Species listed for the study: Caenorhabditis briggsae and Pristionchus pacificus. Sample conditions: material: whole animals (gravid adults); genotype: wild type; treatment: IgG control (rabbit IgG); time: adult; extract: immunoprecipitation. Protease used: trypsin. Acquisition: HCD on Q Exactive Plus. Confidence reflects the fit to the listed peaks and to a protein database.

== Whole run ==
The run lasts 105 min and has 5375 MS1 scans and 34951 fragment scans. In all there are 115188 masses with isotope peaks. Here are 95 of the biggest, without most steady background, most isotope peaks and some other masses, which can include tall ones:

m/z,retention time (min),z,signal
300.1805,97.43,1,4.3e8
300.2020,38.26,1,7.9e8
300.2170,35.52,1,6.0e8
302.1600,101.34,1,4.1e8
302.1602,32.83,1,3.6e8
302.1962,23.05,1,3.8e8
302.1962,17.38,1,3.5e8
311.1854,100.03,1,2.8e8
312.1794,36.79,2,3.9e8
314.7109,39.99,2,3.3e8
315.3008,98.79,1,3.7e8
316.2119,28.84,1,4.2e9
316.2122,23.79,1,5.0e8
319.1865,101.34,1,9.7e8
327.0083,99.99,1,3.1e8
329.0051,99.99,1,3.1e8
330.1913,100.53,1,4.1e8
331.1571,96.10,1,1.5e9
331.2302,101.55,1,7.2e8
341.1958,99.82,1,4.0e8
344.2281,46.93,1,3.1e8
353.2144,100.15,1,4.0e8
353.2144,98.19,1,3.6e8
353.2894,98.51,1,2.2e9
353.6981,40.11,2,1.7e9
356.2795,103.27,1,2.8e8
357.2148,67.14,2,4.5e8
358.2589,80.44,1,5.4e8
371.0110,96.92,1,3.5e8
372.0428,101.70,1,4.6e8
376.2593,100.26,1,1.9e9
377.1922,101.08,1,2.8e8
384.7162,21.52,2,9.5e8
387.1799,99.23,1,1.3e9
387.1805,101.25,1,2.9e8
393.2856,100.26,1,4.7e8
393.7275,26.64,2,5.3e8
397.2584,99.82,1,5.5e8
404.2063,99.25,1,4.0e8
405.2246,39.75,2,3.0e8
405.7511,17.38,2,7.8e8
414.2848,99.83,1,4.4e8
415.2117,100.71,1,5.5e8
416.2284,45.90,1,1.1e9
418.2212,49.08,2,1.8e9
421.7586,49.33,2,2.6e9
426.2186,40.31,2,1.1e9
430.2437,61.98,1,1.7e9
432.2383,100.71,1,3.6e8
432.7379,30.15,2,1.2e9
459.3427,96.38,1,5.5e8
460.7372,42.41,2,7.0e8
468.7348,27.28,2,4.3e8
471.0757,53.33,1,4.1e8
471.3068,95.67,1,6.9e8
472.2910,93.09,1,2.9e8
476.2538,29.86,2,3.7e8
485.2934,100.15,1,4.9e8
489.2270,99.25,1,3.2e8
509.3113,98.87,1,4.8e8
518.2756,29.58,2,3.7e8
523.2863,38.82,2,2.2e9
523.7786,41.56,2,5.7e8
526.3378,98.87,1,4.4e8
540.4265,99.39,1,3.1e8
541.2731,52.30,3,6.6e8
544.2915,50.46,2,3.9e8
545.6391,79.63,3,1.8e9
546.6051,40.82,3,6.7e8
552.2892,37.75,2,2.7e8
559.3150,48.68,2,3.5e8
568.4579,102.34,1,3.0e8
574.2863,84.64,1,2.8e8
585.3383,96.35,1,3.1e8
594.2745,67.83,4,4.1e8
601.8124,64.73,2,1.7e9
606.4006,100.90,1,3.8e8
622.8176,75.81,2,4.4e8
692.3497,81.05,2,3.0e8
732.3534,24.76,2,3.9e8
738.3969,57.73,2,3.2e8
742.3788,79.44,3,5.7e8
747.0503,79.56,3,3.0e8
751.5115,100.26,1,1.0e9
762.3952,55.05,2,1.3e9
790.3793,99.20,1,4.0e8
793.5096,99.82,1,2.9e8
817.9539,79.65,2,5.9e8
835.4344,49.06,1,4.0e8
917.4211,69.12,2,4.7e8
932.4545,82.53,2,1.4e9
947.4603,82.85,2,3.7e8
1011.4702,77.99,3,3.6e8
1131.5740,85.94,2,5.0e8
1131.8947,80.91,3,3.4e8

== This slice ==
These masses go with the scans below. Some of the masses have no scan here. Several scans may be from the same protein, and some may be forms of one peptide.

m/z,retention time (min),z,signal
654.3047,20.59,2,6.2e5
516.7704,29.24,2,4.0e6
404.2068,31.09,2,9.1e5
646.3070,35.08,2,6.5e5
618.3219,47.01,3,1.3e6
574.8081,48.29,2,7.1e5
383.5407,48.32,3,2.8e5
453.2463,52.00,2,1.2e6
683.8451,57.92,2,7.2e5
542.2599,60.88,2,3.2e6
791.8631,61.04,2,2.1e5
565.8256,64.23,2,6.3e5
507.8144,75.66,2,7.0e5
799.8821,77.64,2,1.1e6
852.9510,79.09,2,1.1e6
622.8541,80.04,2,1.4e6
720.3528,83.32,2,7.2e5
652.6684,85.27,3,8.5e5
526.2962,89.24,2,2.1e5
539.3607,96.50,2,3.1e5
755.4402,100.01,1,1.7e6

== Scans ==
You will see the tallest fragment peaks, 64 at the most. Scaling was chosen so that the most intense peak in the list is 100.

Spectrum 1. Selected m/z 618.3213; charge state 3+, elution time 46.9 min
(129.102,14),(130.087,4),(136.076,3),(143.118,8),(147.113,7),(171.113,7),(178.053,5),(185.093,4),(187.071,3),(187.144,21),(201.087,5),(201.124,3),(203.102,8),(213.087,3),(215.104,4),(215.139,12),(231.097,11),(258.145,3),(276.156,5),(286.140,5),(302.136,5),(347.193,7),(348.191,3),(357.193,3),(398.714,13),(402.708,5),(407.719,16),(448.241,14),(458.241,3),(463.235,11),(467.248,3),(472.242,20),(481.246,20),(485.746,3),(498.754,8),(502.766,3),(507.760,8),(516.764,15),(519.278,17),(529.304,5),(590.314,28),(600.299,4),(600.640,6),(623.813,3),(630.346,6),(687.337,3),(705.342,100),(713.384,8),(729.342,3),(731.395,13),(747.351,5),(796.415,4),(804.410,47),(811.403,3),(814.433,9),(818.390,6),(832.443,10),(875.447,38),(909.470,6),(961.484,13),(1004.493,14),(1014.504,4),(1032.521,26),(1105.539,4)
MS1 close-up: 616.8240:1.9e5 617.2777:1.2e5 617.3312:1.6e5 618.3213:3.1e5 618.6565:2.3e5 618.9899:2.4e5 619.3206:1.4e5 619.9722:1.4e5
Peak labels: none made
Proposed peptides: not identified

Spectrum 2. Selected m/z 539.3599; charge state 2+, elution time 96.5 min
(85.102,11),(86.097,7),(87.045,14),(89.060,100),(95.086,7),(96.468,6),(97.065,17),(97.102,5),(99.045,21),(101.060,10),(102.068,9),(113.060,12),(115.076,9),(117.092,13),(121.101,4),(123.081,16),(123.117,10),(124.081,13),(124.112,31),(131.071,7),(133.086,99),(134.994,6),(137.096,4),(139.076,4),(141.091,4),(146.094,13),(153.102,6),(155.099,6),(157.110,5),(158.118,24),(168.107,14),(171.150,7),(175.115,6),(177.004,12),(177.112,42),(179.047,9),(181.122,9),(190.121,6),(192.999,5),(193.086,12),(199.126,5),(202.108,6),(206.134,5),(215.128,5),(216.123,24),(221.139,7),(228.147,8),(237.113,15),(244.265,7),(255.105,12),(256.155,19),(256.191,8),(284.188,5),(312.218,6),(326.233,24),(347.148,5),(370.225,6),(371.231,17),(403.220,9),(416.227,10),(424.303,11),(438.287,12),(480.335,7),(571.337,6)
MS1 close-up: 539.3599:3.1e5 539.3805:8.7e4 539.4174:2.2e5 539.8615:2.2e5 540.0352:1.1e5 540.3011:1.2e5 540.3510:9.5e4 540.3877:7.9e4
Peak labels: none made
Proposed peptides: not identified

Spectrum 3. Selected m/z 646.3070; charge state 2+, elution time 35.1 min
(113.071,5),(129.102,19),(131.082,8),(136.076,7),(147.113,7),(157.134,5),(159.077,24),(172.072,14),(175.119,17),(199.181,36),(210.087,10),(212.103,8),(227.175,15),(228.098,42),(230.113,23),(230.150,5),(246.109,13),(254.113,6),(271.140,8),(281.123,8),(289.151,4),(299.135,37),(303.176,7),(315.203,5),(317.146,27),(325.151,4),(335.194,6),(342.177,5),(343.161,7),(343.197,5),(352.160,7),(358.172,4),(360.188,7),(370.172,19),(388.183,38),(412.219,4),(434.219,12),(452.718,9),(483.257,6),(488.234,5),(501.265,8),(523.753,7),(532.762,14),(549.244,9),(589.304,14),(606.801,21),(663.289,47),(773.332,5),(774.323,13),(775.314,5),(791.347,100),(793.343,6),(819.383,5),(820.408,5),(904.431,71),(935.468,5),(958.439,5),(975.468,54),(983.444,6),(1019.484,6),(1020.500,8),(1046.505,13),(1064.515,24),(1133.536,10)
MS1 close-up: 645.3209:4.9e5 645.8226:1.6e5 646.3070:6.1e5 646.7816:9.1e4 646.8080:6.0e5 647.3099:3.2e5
Peak labels: 175.119 = y1+ | 303.176 = y2+ | 434.219 = y3+ | 549.244 = y4+ | 663.289 = y5+ | 791.347 = y6+ | 904.431 = y7+ | 452.718 = y7++ | 975.468 = y8+ | 488.234 = y8++ | 1046.505 = y9+ | 523.753 = y9++ | 1133.536 = y10+ | 159.077 = b2+ | 246.109 = b3+ | 317.146 = b4+ | 388.183 = b5+ | 501.265 = b6+ | 773.332 = y6-H2O+ | 774.323 = y6-NH3+ | 958.439 = y8-NH3+ | 228.098 = b3-H2O+ | 299.135 = b4-H2O+ | 370.172 = b5-H2O+ | 483.257 = b6-H2O+ | 131.082 = a2+ | 289.151 = a4+ | 360.188 = a5+ | 212.103 = internal-SAA-H2O | 230.113 = internal-SAA | 343.197 = internal-SAAI
Proposed peptides:
1) ASSAAIQNDMQR: 99%
Source protein: Isocitrate dehydrogenase [NAD] subunit, mitochondrial (WBGene00098570, A0A2A6BXZ8, Pristionchus pacificus)

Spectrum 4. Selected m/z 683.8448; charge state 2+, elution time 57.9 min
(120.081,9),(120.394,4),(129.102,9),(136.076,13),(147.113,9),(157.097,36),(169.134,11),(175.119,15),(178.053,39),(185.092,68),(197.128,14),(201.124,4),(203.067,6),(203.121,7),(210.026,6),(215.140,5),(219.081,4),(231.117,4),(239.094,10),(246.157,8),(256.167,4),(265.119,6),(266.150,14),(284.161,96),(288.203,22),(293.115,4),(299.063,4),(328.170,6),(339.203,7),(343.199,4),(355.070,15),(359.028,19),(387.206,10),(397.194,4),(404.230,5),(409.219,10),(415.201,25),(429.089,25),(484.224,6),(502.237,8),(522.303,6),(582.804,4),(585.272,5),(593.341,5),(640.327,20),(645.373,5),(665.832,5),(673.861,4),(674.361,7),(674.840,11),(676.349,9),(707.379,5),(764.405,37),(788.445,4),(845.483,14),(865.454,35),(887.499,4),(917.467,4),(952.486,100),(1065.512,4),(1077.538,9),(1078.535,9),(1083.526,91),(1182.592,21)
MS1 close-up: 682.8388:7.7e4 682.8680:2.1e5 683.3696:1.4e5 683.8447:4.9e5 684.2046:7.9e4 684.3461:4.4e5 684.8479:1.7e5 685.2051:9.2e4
Peak labels: 175.119 = y1+ | 246.157 = y2+ | 409.219 = y3+ | 522.303 = y4+ | 593.341 = y5+ | 707.379 = y6+ | 764.405 = y7+ | 865.454 = y8+ | 952.486 = y9+ | 1083.526 = y10+ | 1182.592 = y11+ | 640.327 = y12++ | 185.092 = b2+ | 284.161 = b3+ | 415.201 = b4+ | 502.237 = b5+ | 1065.512 = y10-H2O+ | 266.150 = b3-H2O+ | 397.194 = b4-H2O+ | 484.224 = b5-H2O+ | 585.272 = b6-H2O+ | 157.097 = a2+ | 256.167 = a3+ | 387.206 = a4+ | 674.840 = parent-H2O++ | 169.134 = internal-PV-CO | 197.128 = internal-PV | 203.121 = internal-VM-CO | 219.081 = internal-MS | 231.117 = internal-VM | 328.170 = internal-PVM | 136.076 = imm(Y)
Proposed peptides:
1) SPVMSTGNALYAR: 99%
Source protein: Isocitrate dehydrogenase [NAD] subunit, mitochondrial (WBGene00098570, A0A2A6BXZ8, Pristionchus pacificus)

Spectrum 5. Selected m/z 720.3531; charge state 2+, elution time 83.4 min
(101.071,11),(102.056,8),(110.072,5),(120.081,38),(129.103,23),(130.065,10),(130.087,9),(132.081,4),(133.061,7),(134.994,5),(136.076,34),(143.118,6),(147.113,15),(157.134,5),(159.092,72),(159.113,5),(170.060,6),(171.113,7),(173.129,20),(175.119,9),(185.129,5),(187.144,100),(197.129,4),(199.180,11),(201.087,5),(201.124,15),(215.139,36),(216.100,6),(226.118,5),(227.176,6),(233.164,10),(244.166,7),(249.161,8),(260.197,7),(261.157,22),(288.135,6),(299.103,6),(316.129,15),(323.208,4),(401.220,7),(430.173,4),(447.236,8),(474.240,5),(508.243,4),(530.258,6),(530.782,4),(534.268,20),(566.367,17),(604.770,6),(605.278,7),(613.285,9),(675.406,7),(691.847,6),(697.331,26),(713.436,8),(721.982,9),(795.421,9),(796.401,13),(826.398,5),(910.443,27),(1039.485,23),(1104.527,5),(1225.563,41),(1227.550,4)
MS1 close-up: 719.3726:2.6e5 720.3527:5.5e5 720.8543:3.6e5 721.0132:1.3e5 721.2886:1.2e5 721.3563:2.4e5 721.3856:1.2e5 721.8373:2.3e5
Peak labels: 147.113 = y1+ | 261.157 = y2+ | 447.236 = y3+ | 534.268 = y4+ | 697.331 = y5+ | 796.401 = y6+ | 910.443 = y7+ | 1039.485 = y8+ | 1225.563 = y9+ | 613.285 = y9++ | 215.139 = b2+ | 401.220 = b3+ | 530.258 = b4+ | 129.103 = y1-H2O+ | 130.087 = y1-NH3+ | 604.770 = y9-NH3++ | 197.129 = b2-H2O+ | 187.144 = a2+ | 288.135 = internal-WE-CO | 316.129 = internal-WE | 430.173 = internal-WEN | 102.056 = imm(E) | 136.076 = imm(Y) | 159.092 = imm(W)
Proposed peptides:
1) TLWENVYSWNK: 99%
Source protein: Carboxypeptidase (WBGene00098584, A0A2A6CQ37, Pristionchus pacificus)

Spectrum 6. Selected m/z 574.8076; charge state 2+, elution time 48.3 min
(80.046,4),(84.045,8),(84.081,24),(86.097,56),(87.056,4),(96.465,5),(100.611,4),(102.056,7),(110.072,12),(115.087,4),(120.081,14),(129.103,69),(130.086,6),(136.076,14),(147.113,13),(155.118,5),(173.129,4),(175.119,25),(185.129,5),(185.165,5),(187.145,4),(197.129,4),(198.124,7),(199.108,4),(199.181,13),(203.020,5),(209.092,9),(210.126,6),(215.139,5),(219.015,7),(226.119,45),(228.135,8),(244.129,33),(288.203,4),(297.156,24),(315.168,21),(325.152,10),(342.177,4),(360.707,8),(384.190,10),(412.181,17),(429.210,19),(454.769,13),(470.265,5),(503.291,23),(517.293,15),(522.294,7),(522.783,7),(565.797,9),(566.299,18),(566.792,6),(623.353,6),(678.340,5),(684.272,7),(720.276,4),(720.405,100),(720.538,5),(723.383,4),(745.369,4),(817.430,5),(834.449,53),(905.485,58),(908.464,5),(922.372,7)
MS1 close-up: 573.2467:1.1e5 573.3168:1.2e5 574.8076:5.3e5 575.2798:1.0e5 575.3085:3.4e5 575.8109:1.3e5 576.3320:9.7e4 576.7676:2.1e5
Peak labels: 175.119 = y1+ | 288.203 = y2+ | 623.353 = y5+ | 720.405 = y6+ | 360.707 = y6++ | 834.449 = y7+ | 905.485 = y8+ | 517.293 = y9++ | 244.129 = b2+ | 315.168 = b3+ | 429.210 = b4+ | 226.119 = b2-H2O+ | 297.156 = b3-H2O+ | 412.181 = b4-NH3+ | 565.797 = parent-H2O++ | 566.299 = parent-NH3++ | 199.108 = internal-PT | 384.190 = internal-ANPT | 84.081 = imm(K-NH3) | 86.097 = imm(L/I) | 87.056 = imm(N) | 120.081 = imm(F)
Proposed peptides:
1) DKANPTSFIR: 99%
Source protein: Isocitrate dehydrogenase [NAD] subunit, mitochondrial (WBGene00098570, A0A2A6BXZ8, Pristionchus pacificus)

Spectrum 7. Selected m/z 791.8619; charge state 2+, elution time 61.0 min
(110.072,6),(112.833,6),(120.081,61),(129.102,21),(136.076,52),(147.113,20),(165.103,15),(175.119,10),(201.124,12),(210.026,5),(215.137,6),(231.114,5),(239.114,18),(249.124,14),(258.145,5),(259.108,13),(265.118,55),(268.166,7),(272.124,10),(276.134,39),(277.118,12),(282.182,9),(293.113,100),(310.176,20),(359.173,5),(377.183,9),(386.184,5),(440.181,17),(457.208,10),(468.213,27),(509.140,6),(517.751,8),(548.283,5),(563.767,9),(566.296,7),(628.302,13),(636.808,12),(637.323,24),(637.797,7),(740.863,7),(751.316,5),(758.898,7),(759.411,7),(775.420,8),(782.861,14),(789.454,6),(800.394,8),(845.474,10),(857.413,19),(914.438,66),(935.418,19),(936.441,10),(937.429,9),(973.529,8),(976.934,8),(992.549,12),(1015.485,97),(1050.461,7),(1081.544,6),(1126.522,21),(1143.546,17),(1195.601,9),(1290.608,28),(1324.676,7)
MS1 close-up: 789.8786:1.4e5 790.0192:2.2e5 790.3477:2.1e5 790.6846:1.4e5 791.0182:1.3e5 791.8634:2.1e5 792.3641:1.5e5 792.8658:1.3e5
Peak labels: 147.113 = y1+ | 310.176 = y2+ | 566.296 = y4+ | 800.394 = y6+ | 857.413 = y7+ | 914.438 = y8+ | 1015.485 = y9+ | 1143.546 = y10+ | 1290.608 = y11+ | 293.113 = b2+ | 440.181 = b3+ | 129.102 = y1-H2O+ | 548.283 = y4-H2O+ | 1126.522 = y10-NH3+ | 563.767 = y10-NH3++ | 636.808 = y11-H2O++ | 265.118 = a2+ | 782.861 = parent-H2O++ | 249.124 = internal-EF-CO | 259.108 = internal-EF-H2O | 276.134 = internal-FQ | 277.118 = internal-EF | 359.173 = internal-FQT-H2O | 377.183 = internal-FQT | 120.081 = imm(F) | 136.076 = imm(Y)
Proposed peptides:
1) YEFQTGGYAQQYK: 99%
Source protein: Carboxypeptidase (WBGene00098584, A0A2A6CQ37, Pristionchus pacificus)

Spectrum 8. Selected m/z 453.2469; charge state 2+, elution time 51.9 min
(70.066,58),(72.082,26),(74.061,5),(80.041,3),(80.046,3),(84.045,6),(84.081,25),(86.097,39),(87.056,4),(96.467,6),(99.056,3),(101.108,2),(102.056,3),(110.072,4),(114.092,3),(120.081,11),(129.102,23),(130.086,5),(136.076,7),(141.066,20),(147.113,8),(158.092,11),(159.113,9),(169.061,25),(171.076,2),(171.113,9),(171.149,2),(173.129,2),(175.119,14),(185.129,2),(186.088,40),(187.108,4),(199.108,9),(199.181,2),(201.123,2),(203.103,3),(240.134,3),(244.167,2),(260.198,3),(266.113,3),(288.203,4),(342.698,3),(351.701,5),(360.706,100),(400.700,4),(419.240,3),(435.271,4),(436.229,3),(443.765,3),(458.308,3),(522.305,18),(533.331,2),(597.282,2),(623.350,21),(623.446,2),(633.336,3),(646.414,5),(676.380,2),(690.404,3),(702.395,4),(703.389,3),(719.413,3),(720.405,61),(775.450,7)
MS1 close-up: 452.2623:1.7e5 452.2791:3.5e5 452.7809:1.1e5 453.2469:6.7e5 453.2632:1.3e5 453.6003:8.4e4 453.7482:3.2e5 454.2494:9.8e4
Relative to scan 6, this peptide measures about 243.12 Da lighter. Shared peaks include scan 6's y1+, y2+, y5+, y6+ and y6++. Moved by the same mass: that scan's b4+ to 186.088 (b2+ here).
Peak labels: 175.119 = y1+ | 288.203 = y2+ | 435.271 = y3+ | 522.305 = y4+ | 623.350 = y5+ | 720.405 = y6+ | 360.706 = y6++ | 186.088 = b2+ | 702.395 = y6-H2O+ | 351.701 = y6-H2O++ | 169.061 = b2-NH3+ | 266.113 = b3-NH3+ | 158.092 = a2+ | 171.113 = internal-PT-CO | 199.108 = internal-PT | 70.066 = imm(P) | 74.061 = imm(T) | 86.097 = imm(L/I) | 87.056 = imm(N) | 120.081 = imm(F)
Proposed peptides:
1) ANPTSFIR: 99%
Source protein: Isocitrate dehydrogenase [NAD] subunit, mitochondrial (WBGene00098570, A0A2A6BXZ8, Pristionchus pacificus)

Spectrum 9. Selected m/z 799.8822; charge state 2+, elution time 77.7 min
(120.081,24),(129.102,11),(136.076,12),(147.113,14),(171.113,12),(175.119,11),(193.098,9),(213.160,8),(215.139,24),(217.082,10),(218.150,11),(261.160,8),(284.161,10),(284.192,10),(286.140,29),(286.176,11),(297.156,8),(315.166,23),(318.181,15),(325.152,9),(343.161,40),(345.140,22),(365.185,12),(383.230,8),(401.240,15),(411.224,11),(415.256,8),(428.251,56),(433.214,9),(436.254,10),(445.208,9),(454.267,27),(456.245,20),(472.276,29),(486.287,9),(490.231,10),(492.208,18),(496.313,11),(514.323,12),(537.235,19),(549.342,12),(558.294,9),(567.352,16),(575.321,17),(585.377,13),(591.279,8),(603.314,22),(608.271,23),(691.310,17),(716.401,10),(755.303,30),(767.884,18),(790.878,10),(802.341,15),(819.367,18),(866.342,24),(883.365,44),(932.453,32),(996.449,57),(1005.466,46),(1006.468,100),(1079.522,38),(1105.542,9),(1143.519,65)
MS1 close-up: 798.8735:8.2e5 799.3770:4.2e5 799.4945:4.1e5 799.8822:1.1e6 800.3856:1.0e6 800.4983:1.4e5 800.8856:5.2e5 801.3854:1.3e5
Peak labels: 147.113 = y1+ | 218.150 = y2+ | 365.185 = y3+ | 537.235 = y5+ | 608.271 = y6+ | 755.303 = y7+ | 883.365 = y8+ | 996.449 = y9+ | 1143.519 = y10+ | 171.113 = b2+ | 286.140 = b3+ | 343.161 = b4+ | 456.245 = b5+ | 603.314 = b6+ | 716.401 = b7+ | 129.102 = y1-H2O+ | 691.310 = y7-CH4SO+ | 819.367 = y8-CH4SO+ | 866.342 = y8-NH3+ | 932.453 = y9-CH4SO+ | 1079.522 = y10-CH4SO+ | 325.152 = b4-H2O+ | 315.166 = a4+ | 428.251 = a5+ | 575.321 = a6+ | 767.884 = parent-CH4SO++ | 790.878 = parent-H2O++ | 318.181 = internal-GLF | 120.081 = imm(F)
Proposed peptides:
1) LGDGLFLQM(+15.99)AGDM(+15.99)AK: 99%
Source protein: Isocitrate dehydrogenase [NAD] subunit, mitochondrial (WBGene00098570, A0A2A6BXZ8, Pristionchus pacificus)

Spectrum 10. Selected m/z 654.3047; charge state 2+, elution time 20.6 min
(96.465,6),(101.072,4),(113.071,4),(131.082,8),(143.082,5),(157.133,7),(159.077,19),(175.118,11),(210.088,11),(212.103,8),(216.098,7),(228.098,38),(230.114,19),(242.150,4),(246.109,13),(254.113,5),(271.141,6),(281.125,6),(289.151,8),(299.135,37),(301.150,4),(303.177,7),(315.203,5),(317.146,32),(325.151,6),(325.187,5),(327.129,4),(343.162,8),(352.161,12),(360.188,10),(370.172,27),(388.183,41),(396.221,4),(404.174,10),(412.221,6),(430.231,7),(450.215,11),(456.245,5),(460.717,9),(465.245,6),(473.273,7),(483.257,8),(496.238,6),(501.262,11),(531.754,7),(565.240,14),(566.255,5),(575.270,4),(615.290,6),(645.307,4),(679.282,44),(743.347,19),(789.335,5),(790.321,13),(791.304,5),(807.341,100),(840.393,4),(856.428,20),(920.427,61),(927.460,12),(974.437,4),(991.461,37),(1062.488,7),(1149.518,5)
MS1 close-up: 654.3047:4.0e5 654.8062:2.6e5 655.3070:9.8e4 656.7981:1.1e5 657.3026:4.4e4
Relative to scan 3, this peptide measures about 16.00 Da heavier. Shared peaks include scan 3's b2+, b3+, b4+, b5+, b6+, y1+ and y2+. Moved by the same mass: scan 3's y3+ to 450.215, y4+ to 565.240, y5+ to 679.282, y6+ to 807.341, y7+ to 920.427.
Peak labels: 175.118 = y1+ | 303.177 = y2+ | 450.215 = y3+ | 565.240 = y4+ | 679.282 = y5+ | 807.341 = y6+ | 404.174 = y6++ | 920.427 = y7+ | 460.717 = y7++ | 991.461 = y8+ | 496.238 = y8++ | 531.754 = y9++ | 575.270 = y10++ | 159.077 = b2+ | 246.109 = b3+ | 317.146 = b4+ | 388.183 = b5+ | 501.262 = b6+ | 743.347 = y6-CH4SO+ | 789.335 = y6-H2O+ | 790.321 = y6-NH3+ | 856.428 = y7-CH4SO+ | 927.460 = y8-CH4SO+ | 974.437 = y8-NH3+ | 228.098 = b3-H2O+ | 299.135 = b4-H2O+ | 370.172 = b5-H2O+ | 483.257 = b6-H2O+ | 840.393 = b9-H2O+ | 131.082 = a2+ | 289.151 = a4+ | 360.188 = a5+ | 473.273 = a6+ | 143.082 = internal-AA | 212.103 = internal-SAA-H2O | 230.114 = internal-SAA | 242.150 = internal-IQ | 101.072 = imm(Q)
Proposed peptides:
1) ASSAAIQNDM(+15.99)QR: 99%
Source protein: Isocitrate dehydrogenase [NAD] subunit, mitochondrial (WBGene00098570, A0A2A6BXZ8, Pristionchus pacificus)

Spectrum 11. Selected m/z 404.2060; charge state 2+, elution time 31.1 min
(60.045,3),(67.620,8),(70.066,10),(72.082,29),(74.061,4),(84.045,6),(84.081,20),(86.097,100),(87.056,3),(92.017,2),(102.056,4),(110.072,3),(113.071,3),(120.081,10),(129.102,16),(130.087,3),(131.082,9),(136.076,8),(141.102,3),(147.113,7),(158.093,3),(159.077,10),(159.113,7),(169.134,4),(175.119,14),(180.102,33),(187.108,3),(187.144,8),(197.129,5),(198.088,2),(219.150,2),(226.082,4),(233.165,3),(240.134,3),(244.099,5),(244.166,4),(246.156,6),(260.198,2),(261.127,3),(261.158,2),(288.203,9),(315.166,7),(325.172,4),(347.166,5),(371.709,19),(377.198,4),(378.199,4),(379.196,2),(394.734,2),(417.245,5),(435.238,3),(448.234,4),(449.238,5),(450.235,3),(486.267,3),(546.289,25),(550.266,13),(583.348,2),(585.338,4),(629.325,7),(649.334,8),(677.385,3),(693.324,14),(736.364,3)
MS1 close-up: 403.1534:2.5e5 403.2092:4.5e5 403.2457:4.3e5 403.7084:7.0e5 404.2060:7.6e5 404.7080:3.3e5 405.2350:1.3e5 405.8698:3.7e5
Peak labels: 175.119 = y1+ | 288.203 = y2+ | 435.238 = y3+ | 550.266 = y4+ | 649.334 = y5+ | 325.172 = y5++ | 736.364 = y6+ | 159.077 = b2+ | 158.093 = y1-NH3+ | 486.267 = y4-CH4SO+ | 585.338 = y5-CH4SO+ | 240.134 = b3-H2O+ | 131.082 = a2+ | 60.045 = imm(S) | 72.082 = imm(V) | 86.097 = imm(L/I)
Proposed peptides:
1) ASVDM(+15.99)LR: 99%
Source protein: Isocitrate dehydrogenase [NAD] subunit, mitochondrial (WBGene00098570, A0A2A6BXZ8, Pristionchus pacificus)

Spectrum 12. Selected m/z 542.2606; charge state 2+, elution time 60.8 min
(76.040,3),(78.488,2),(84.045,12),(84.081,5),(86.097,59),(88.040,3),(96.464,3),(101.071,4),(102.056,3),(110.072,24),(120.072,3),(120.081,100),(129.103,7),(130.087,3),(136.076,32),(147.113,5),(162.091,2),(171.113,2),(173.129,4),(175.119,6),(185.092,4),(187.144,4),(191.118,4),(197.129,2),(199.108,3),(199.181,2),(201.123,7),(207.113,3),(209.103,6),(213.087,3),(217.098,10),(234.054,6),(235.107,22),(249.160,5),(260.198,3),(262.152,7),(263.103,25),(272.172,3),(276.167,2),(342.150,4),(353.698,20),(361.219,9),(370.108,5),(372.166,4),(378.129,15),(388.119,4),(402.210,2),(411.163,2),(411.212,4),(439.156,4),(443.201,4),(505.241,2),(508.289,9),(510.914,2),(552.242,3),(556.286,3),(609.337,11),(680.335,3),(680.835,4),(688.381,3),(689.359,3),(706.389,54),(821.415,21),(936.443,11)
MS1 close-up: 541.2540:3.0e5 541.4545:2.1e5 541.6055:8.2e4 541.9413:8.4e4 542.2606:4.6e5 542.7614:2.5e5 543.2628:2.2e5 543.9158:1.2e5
Peak labels: 175.119 = y1+ | 262.152 = y2+ | 361.219 = y3+ | 508.289 = y4+ | 609.337 = y5+ | 706.389 = y6+ | 353.698 = y6++ | 821.415 = y7+ | 411.212 = y7++ | 936.443 = y8+ | 263.103 = b2+ | 378.129 = b3+ | 688.381 = y6-H2O+ | 689.359 = y6-NH3+ | 402.210 = y7-H2O++ | 235.107 = a2+ | 171.113 = internal-PT-CO | 185.092 = internal-DP-CO | 199.108 = internal-PT | 213.087 = internal-DP | 88.040 = imm(D) | 120.081 = imm(F)
Proposed peptides:
1) FDDPTFVSR: 99%
Source protein: Isocitrate dehydrogenase [NAD] subunit, mitochondrial (WBGene00098570, A0A2A6BXZ8, Pristionchus pacificus)

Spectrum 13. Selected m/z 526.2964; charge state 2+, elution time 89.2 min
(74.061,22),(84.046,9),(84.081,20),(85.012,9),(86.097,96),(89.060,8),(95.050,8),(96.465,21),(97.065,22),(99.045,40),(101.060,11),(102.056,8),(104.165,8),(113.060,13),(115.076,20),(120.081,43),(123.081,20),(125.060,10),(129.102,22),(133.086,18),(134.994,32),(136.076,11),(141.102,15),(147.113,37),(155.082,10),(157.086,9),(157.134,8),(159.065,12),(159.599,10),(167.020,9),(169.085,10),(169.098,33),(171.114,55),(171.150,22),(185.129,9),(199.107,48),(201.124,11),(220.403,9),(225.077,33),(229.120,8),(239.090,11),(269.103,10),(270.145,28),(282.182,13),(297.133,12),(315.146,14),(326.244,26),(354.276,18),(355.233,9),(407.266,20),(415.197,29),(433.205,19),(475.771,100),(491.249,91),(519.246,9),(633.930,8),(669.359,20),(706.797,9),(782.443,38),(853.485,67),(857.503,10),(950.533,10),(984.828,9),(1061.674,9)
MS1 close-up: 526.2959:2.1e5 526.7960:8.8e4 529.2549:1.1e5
Peak labels: 147.113 = y1+ | 407.266 = y3+ | 669.359 = y5+ | 782.443 = y6+ | 853.485 = y7+ | 950.533 = y8+ | 475.771 = y8++ | 199.107 = b2+ | 270.145 = b3+ | 129.102 = y1-H2O+ | 74.061 = a1+ | 171.114 = a2+ | 141.102 = internal-PA-CO | 157.134 = internal-AL-CO | 169.098 = internal-PA | 185.129 = internal-AL | 282.182 = internal-PAL | 84.081 = imm(K-NH3) | 86.097 = imm(L/I) | 120.081 = imm(F)
Proposed peptides:
1) TPALFDFLK: 99%
Source protein: Peptidase (WBGene00280556, A0A2A6C1S1, Pristionchus pacificus)

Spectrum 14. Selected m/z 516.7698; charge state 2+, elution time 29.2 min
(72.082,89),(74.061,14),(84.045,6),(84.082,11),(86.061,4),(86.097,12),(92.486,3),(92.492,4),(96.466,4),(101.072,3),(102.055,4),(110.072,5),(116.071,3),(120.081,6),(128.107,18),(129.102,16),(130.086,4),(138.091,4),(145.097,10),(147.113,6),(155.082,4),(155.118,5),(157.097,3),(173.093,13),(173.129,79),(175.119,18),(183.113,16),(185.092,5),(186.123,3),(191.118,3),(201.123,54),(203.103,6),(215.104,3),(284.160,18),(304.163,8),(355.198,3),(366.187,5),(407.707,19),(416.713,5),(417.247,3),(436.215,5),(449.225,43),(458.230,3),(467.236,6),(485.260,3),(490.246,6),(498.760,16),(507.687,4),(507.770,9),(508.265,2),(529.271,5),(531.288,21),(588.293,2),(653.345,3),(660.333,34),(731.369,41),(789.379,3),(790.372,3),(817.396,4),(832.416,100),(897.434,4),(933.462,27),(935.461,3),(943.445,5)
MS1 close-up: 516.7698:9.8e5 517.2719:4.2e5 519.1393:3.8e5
Peak labels: 175.119 = y1+ | 304.163 = y2+ | 417.247 = y3+ | 531.288 = y4+ | 660.333 = y5+ | 731.369 = y6+ | 366.187 = y6++ | 832.416 = y7+ | 416.713 = y7++ | 933.462 = y8+ | 467.236 = y8++ | 201.123 = b2+ | 407.707 = y7-H2O++ | 458.230 = y8-H2O++ | 183.113 = b2-H2O+ | 284.160 = b3-H2O+ | 355.198 = b4-H2O+ | 173.129 = a2+ | 507.770 = parent-H2O++ | 145.097 = internal-TA-CO | 155.082 = internal-TA-H2O | 173.093 = internal-TA | 185.092 = internal-TT-H2O | 203.103 = internal-TT | 72.082 = imm(V) | 74.061 = imm(T) | 84.045 = imm(E-H2O) | 86.097 = imm(L/I) | 102.055 = imm(E)
Proposed peptides:
1) VTTAENIER: 99%
Source protein: Isocitrate dehydrogenase [NAD] subunit, mitochondrial (WBGene00098570, A0A2A6BXZ8, Pristionchus pacificus)

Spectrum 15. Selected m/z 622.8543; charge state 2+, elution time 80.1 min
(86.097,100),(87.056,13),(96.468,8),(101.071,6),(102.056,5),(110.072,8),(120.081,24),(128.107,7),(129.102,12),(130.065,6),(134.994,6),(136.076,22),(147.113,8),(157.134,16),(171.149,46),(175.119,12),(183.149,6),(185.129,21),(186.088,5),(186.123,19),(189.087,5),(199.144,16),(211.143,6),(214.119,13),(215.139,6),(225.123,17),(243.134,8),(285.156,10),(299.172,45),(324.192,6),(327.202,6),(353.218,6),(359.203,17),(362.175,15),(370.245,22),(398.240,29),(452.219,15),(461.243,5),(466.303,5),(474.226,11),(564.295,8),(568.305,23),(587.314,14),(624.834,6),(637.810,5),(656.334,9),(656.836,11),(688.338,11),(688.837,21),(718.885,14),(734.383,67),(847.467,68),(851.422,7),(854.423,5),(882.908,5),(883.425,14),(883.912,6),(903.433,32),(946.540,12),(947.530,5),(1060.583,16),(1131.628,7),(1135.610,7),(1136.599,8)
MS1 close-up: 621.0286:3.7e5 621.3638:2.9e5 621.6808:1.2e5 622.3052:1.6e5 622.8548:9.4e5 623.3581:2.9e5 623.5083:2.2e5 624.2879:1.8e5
Peak labels: 175.119 = y1+ | 359.203 = y3+ | 474.226 = y4+ | 587.314 = y5+ | 734.383 = y6+ | 847.467 = y7+ | 946.540 = y8+ | 1060.583 = y9+ | 185.129 = b2+ | 299.172 = b3+ | 398.240 = b4+ | 285.156 = y5-H2O++ | 157.134 = a2+ | 370.245 = a4+ | 186.088 = internal-AN | 186.123 = internal-NV-CO | 214.119 = internal-NV | 327.202 = internal-NVI | 86.097 = imm(L/I) | 87.056 = imm(N) | 120.081 = imm(F)
Proposed peptides:
1) IANVIFIDSPR: 99%
Source protein: Carboxypeptidase (WBGene00098584, A0A2A6CQ37, Pristionchus pacificus)

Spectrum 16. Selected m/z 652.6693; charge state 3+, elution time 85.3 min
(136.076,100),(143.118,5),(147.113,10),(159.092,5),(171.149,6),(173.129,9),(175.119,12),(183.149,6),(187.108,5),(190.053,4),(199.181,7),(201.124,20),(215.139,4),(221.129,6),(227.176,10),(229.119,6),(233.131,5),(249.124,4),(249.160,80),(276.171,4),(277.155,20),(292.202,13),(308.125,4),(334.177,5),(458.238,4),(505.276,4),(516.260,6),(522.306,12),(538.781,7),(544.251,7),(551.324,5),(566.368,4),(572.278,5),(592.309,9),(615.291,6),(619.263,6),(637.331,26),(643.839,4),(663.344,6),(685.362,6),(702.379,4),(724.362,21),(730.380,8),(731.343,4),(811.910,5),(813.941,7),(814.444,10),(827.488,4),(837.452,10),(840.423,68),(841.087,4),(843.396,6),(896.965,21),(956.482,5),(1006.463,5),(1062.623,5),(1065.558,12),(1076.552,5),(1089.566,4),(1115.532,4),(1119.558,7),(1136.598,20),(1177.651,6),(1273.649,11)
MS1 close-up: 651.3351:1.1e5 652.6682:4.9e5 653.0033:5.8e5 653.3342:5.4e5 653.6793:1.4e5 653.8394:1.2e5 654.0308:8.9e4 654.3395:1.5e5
Peak labels: 175.119 = y1+ | 522.306 = y4+ | 637.331 = y5+ | 724.362 = y6+ | 837.452 = y7+ | 1065.558 = y9+ | 1136.598 = y10+ | 1273.649 = y11+ | 730.380 = y13++ | 811.910 = y14++ | 840.423 = y15++ | 896.965 = y16++ | 277.155 = b2+ | 334.177 = b3+ | 1006.463 = b9+ | 505.276 = y4-NH3+ | 249.160 = a2+ | 173.129 = internal-IS-CO | 187.108 = internal-SV | 199.181 = internal-II-CO | 201.124 = internal-IS | 227.176 = internal-II | 229.119 = internal-DI | 308.125 = internal-GYS | 136.076 = imm(Y)
Proposed peptides:
1) YLGYSVHADIISDSLFR: 99%
Source protein: Isocitrate dehydrogenase [NAD] subunit, mitochondrial (WBGene00098570, A0A2A6BXZ8, Pristionchus pacificus)

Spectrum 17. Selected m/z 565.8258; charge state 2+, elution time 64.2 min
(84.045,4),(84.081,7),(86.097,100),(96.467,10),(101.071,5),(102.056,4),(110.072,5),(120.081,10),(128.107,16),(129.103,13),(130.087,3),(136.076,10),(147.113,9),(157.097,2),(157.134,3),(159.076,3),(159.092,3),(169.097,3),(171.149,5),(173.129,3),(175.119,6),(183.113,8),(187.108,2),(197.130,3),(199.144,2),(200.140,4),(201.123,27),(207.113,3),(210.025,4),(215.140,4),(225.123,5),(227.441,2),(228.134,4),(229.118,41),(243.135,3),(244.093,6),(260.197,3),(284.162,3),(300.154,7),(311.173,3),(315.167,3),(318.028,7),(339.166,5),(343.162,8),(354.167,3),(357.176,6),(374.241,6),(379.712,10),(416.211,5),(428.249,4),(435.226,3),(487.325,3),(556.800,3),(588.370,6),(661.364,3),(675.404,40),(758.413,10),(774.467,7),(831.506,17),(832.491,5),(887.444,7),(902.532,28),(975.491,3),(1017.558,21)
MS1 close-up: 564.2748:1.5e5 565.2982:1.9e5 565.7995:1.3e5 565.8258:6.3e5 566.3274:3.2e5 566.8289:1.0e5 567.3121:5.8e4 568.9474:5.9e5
Peak labels: 147.113 = y1+ | 260.197 = y2+ | 374.241 = y3+ | 487.325 = y4+ | 588.370 = y5+ | 675.404 = y6+ | 774.467 = y7+ | 902.532 = y9+ | 1017.558 = y10+ | 229.118 = b2+ | 300.154 = b3+ | 357.176 = b4+ | 129.103 = y1-H2O+ | 130.087 = y1-NH3+ | 339.166 = b4-H2O+ | 201.123 = a2+ | 157.097 = internal-GV | 169.097 = internal-VS-H2O | 187.108 = internal-VS | 197.130 = internal-TI-H2O | 200.140 = internal-IN-CO | 215.140 = internal-TI | 228.134 = internal-IN | 244.093 = internal-DAG | 315.167 = internal-AGVS | 343.162 = internal-DAGV | 84.081 = imm(K-NH3) | 86.097 = imm(L/I)
Proposed peptides:
1) IDAGVSTINLK: 99%
Source protein: Carboxypeptidase (WBGene00098584, A0A2A6CQ37, Pristionchus pacificus)

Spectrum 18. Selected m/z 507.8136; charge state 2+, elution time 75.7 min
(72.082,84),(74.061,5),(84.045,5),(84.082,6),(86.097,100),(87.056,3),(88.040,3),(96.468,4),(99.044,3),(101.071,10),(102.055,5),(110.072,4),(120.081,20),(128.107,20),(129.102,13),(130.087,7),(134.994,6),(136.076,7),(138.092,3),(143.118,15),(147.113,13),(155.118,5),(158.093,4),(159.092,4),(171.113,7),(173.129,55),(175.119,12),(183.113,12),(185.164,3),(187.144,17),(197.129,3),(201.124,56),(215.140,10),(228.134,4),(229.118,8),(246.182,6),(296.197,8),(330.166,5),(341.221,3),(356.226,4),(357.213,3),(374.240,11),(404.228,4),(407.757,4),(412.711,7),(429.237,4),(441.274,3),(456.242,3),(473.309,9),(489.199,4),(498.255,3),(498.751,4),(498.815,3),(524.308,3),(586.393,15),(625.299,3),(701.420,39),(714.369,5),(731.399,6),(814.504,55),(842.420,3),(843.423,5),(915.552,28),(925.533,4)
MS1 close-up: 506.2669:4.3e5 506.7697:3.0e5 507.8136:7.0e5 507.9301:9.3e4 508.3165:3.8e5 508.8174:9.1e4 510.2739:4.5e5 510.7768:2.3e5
Peak labels: 147.113 = y1+ | 246.182 = y2+ | 374.240 = y3+ | 473.309 = y4+ | 586.393 = y5+ | 701.420 = y6+ | 814.504 = y7+ | 407.757 = y7++ | 915.552 = y8+ | 201.124 = b2+ | 429.237 = b4+ | 129.102 = y1-H2O+ | 130.087 = y1-NH3+ | 357.213 = y3-NH3+ | 183.113 = b2-H2O+ | 296.197 = b3-H2O+ | 524.308 = b5-H2O+ | 173.129 = a2+ | 187.144 = internal-TL-CO | 197.129 = internal-TL-H2O | 215.140 = internal-TL | 228.134 = internal-VQ | 229.118 = internal-LD | 330.166 = internal-TLD | 341.221 = internal-LVQ | 441.274 = internal-LDLV | 72.082 = imm(V) | 74.061 = imm(T) | 84.045 = imm(Q-NH3) | 84.082 = imm(K-NH3) | 86.097 = imm(L/I) | 88.040 = imm(D) | 101.071 = imm(Q)
Proposed peptides:
1) VTLDLVQVK: 99%
Source protein: Carboxypeptidase (WBGene00098584, A0A2A6CQ37, Pristionchus pacificus)

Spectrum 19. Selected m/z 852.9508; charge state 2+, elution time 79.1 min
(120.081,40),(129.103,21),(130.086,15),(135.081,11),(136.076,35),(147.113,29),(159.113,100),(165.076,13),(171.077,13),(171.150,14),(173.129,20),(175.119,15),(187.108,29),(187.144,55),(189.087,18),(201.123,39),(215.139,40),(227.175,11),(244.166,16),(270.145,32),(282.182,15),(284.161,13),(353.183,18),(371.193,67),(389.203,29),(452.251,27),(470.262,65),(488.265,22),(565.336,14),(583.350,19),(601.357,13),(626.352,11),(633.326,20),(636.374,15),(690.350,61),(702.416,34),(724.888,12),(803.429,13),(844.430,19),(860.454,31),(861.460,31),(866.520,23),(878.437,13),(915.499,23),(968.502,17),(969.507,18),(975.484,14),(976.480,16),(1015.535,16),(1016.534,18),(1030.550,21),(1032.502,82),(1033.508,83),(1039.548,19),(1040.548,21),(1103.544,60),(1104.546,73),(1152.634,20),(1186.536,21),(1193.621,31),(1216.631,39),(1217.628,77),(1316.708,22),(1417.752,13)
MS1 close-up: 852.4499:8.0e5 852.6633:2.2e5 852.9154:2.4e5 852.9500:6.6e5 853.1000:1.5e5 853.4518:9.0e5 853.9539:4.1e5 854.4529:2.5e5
Peak labels: 147.113 = y1+ | 633.326 = y5+ | 690.350 = y6+ | 803.429 = y7+ | 860.454 = y8+ | 975.484 = y9+ | 1032.502 = y10+ | 1103.544 = y11+ | 1216.631 = y12+ | 189.087 = b2+ | 389.203 = b4+ | 488.265 = b5+ | 601.357 = b6+ | 844.430 = b9+ | 129.103 = y1-H2O+ | 130.086 = y1-NH3+ | 626.352 = y6-CH4SO+ | 968.502 = y10-CH4SO+ | 1039.548 = y11-CH4SO+ | 1152.634 = y12-CH4SO+ | 171.077 = b2-H2O+ | 270.145 = b3-H2O+ | 371.193 = b4-H2O+ | 470.262 = b5-H2O+ | 583.350 = b6-H2O+ | 861.460 = y8+ iso1 | 969.507 = y10-CH4SO+ iso1 | 976.480 = y9+ iso1 | 1033.508 = y10+ iso1 | 1040.548 = y11-CH4SO+ iso1 | 1104.546 = y11+ iso1 | 1217.628 = y12+ iso1
Proposed peptides:
1) STVTVLAGDGIGPEM(+15.99)LK via the M+1 peak: 75%
2) STVTVLAGDGIGP(+15.99)EMLK via the M+1 peak: 25%
Source protein: Isocitrate dehydrogenase [NAD] subunit, mitochondrial (WBGene00098570, A0A2A6BXZ8, Pristionchus pacificus)

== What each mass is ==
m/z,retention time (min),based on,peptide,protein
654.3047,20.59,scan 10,ASSAAIQNDM(+15.99)QR,"Isocitrate dehydrogenase [NAD] subunit, mitochondrial (A0A2A6BXZ8)"
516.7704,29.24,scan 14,VTTAENIER,"Isocitrate dehydrogenase [NAD] subunit, mitochondrial (A0A2A6BXZ8)"
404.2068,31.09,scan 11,ASVDM(+15.99)LR,"Isocitrate dehydrogenase [NAD] subunit, mitochondrial (A0A2A6BXZ8)"
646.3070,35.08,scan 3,ASSAAIQNDMQR,"Isocitrate dehydrogenase [NAD] subunit, mitochondrial (A0A2A6BXZ8)"
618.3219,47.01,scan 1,no label,-
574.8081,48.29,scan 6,DKANPTSFIR,"Isocitrate dehydrogenase [NAD] subunit, mitochondrial (A0A2A6BXZ8)"
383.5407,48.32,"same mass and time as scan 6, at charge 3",DKANPTSFIR,"Isocitrate dehydrogenase [NAD] subunit, mitochondrial (A0A2A6BXZ8)"
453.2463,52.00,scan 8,ANPTSFIR,"Isocitrate dehydrogenase [NAD] subunit, mitochondrial (A0A2A6BXZ8)"
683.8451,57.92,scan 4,SPVMSTGNALYAR,"Isocitrate dehydrogenase [NAD] subunit, mitochondrial (A0A2A6BXZ8)"
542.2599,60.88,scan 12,FDDPTFVSR,"Isocitrate dehydrogenase [NAD] subunit, mitochondrial (A0A2A6BXZ8)"
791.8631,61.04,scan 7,YEFQTGGYAQQYK,Carboxypeptidase (A0A2A6CQ37)
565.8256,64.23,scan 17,IDAGVSTINLK,Carboxypeptidase (A0A2A6CQ37)
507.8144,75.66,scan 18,VTLDLVQVK,Carboxypeptidase (A0A2A6CQ37)
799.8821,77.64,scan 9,LGDGLFLQM(+15.99)AGDM(+15.99)AK,"Isocitrate dehydrogenase [NAD] subunit, mitochondrial (A0A2A6BXZ8)"
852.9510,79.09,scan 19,STVTVLAGDGIGPEM(+15.99)LK via the M+1 peak (site uncertain),"Isocitrate dehydrogenase [NAD] subunit, mitochondrial (A0A2A6BXZ8)"
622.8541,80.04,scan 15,IANVIFIDSPR,Carboxypeptidase (A0A2A6CQ37)
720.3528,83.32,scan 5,TLWENVYSWNK,Carboxypeptidase (A0A2A6CQ37)
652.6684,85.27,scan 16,YLGYSVHADIISDSLFR,"Isocitrate dehydrogenase [NAD] subunit, mitochondrial (A0A2A6BXZ8)"
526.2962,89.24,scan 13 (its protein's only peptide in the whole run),TPALFDFLK,Peptidase (A0A2A6C1S1) (rests on one peptide)
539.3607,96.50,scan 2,no label,-
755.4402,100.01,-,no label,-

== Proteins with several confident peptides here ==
- Scans 3, 4, 6, 8, 9, 10, 11, 12, 14, 16 and 19: 10 peptides of Isocitrate dehydrogenase [NAD] subunit, mitochondrial (WBGene00098570, A0A2A6BXZ8, Pristionchus pacificus). These scans cover residues 23-34, 37-49, 54-70, 122-130, 190-198, 226-240 and 320-353 of its 391 residues.
- Scans 5, 7, 15, 17 and 18: 5 peptides of Carboxypeptidase (WBGene00098584, A0A2A6CQ37, Pristionchus pacificus). These scans cover residues 782-790, 938-948, 1293-1305, 2001-2011 and 2090-2100 of its 6825 residues.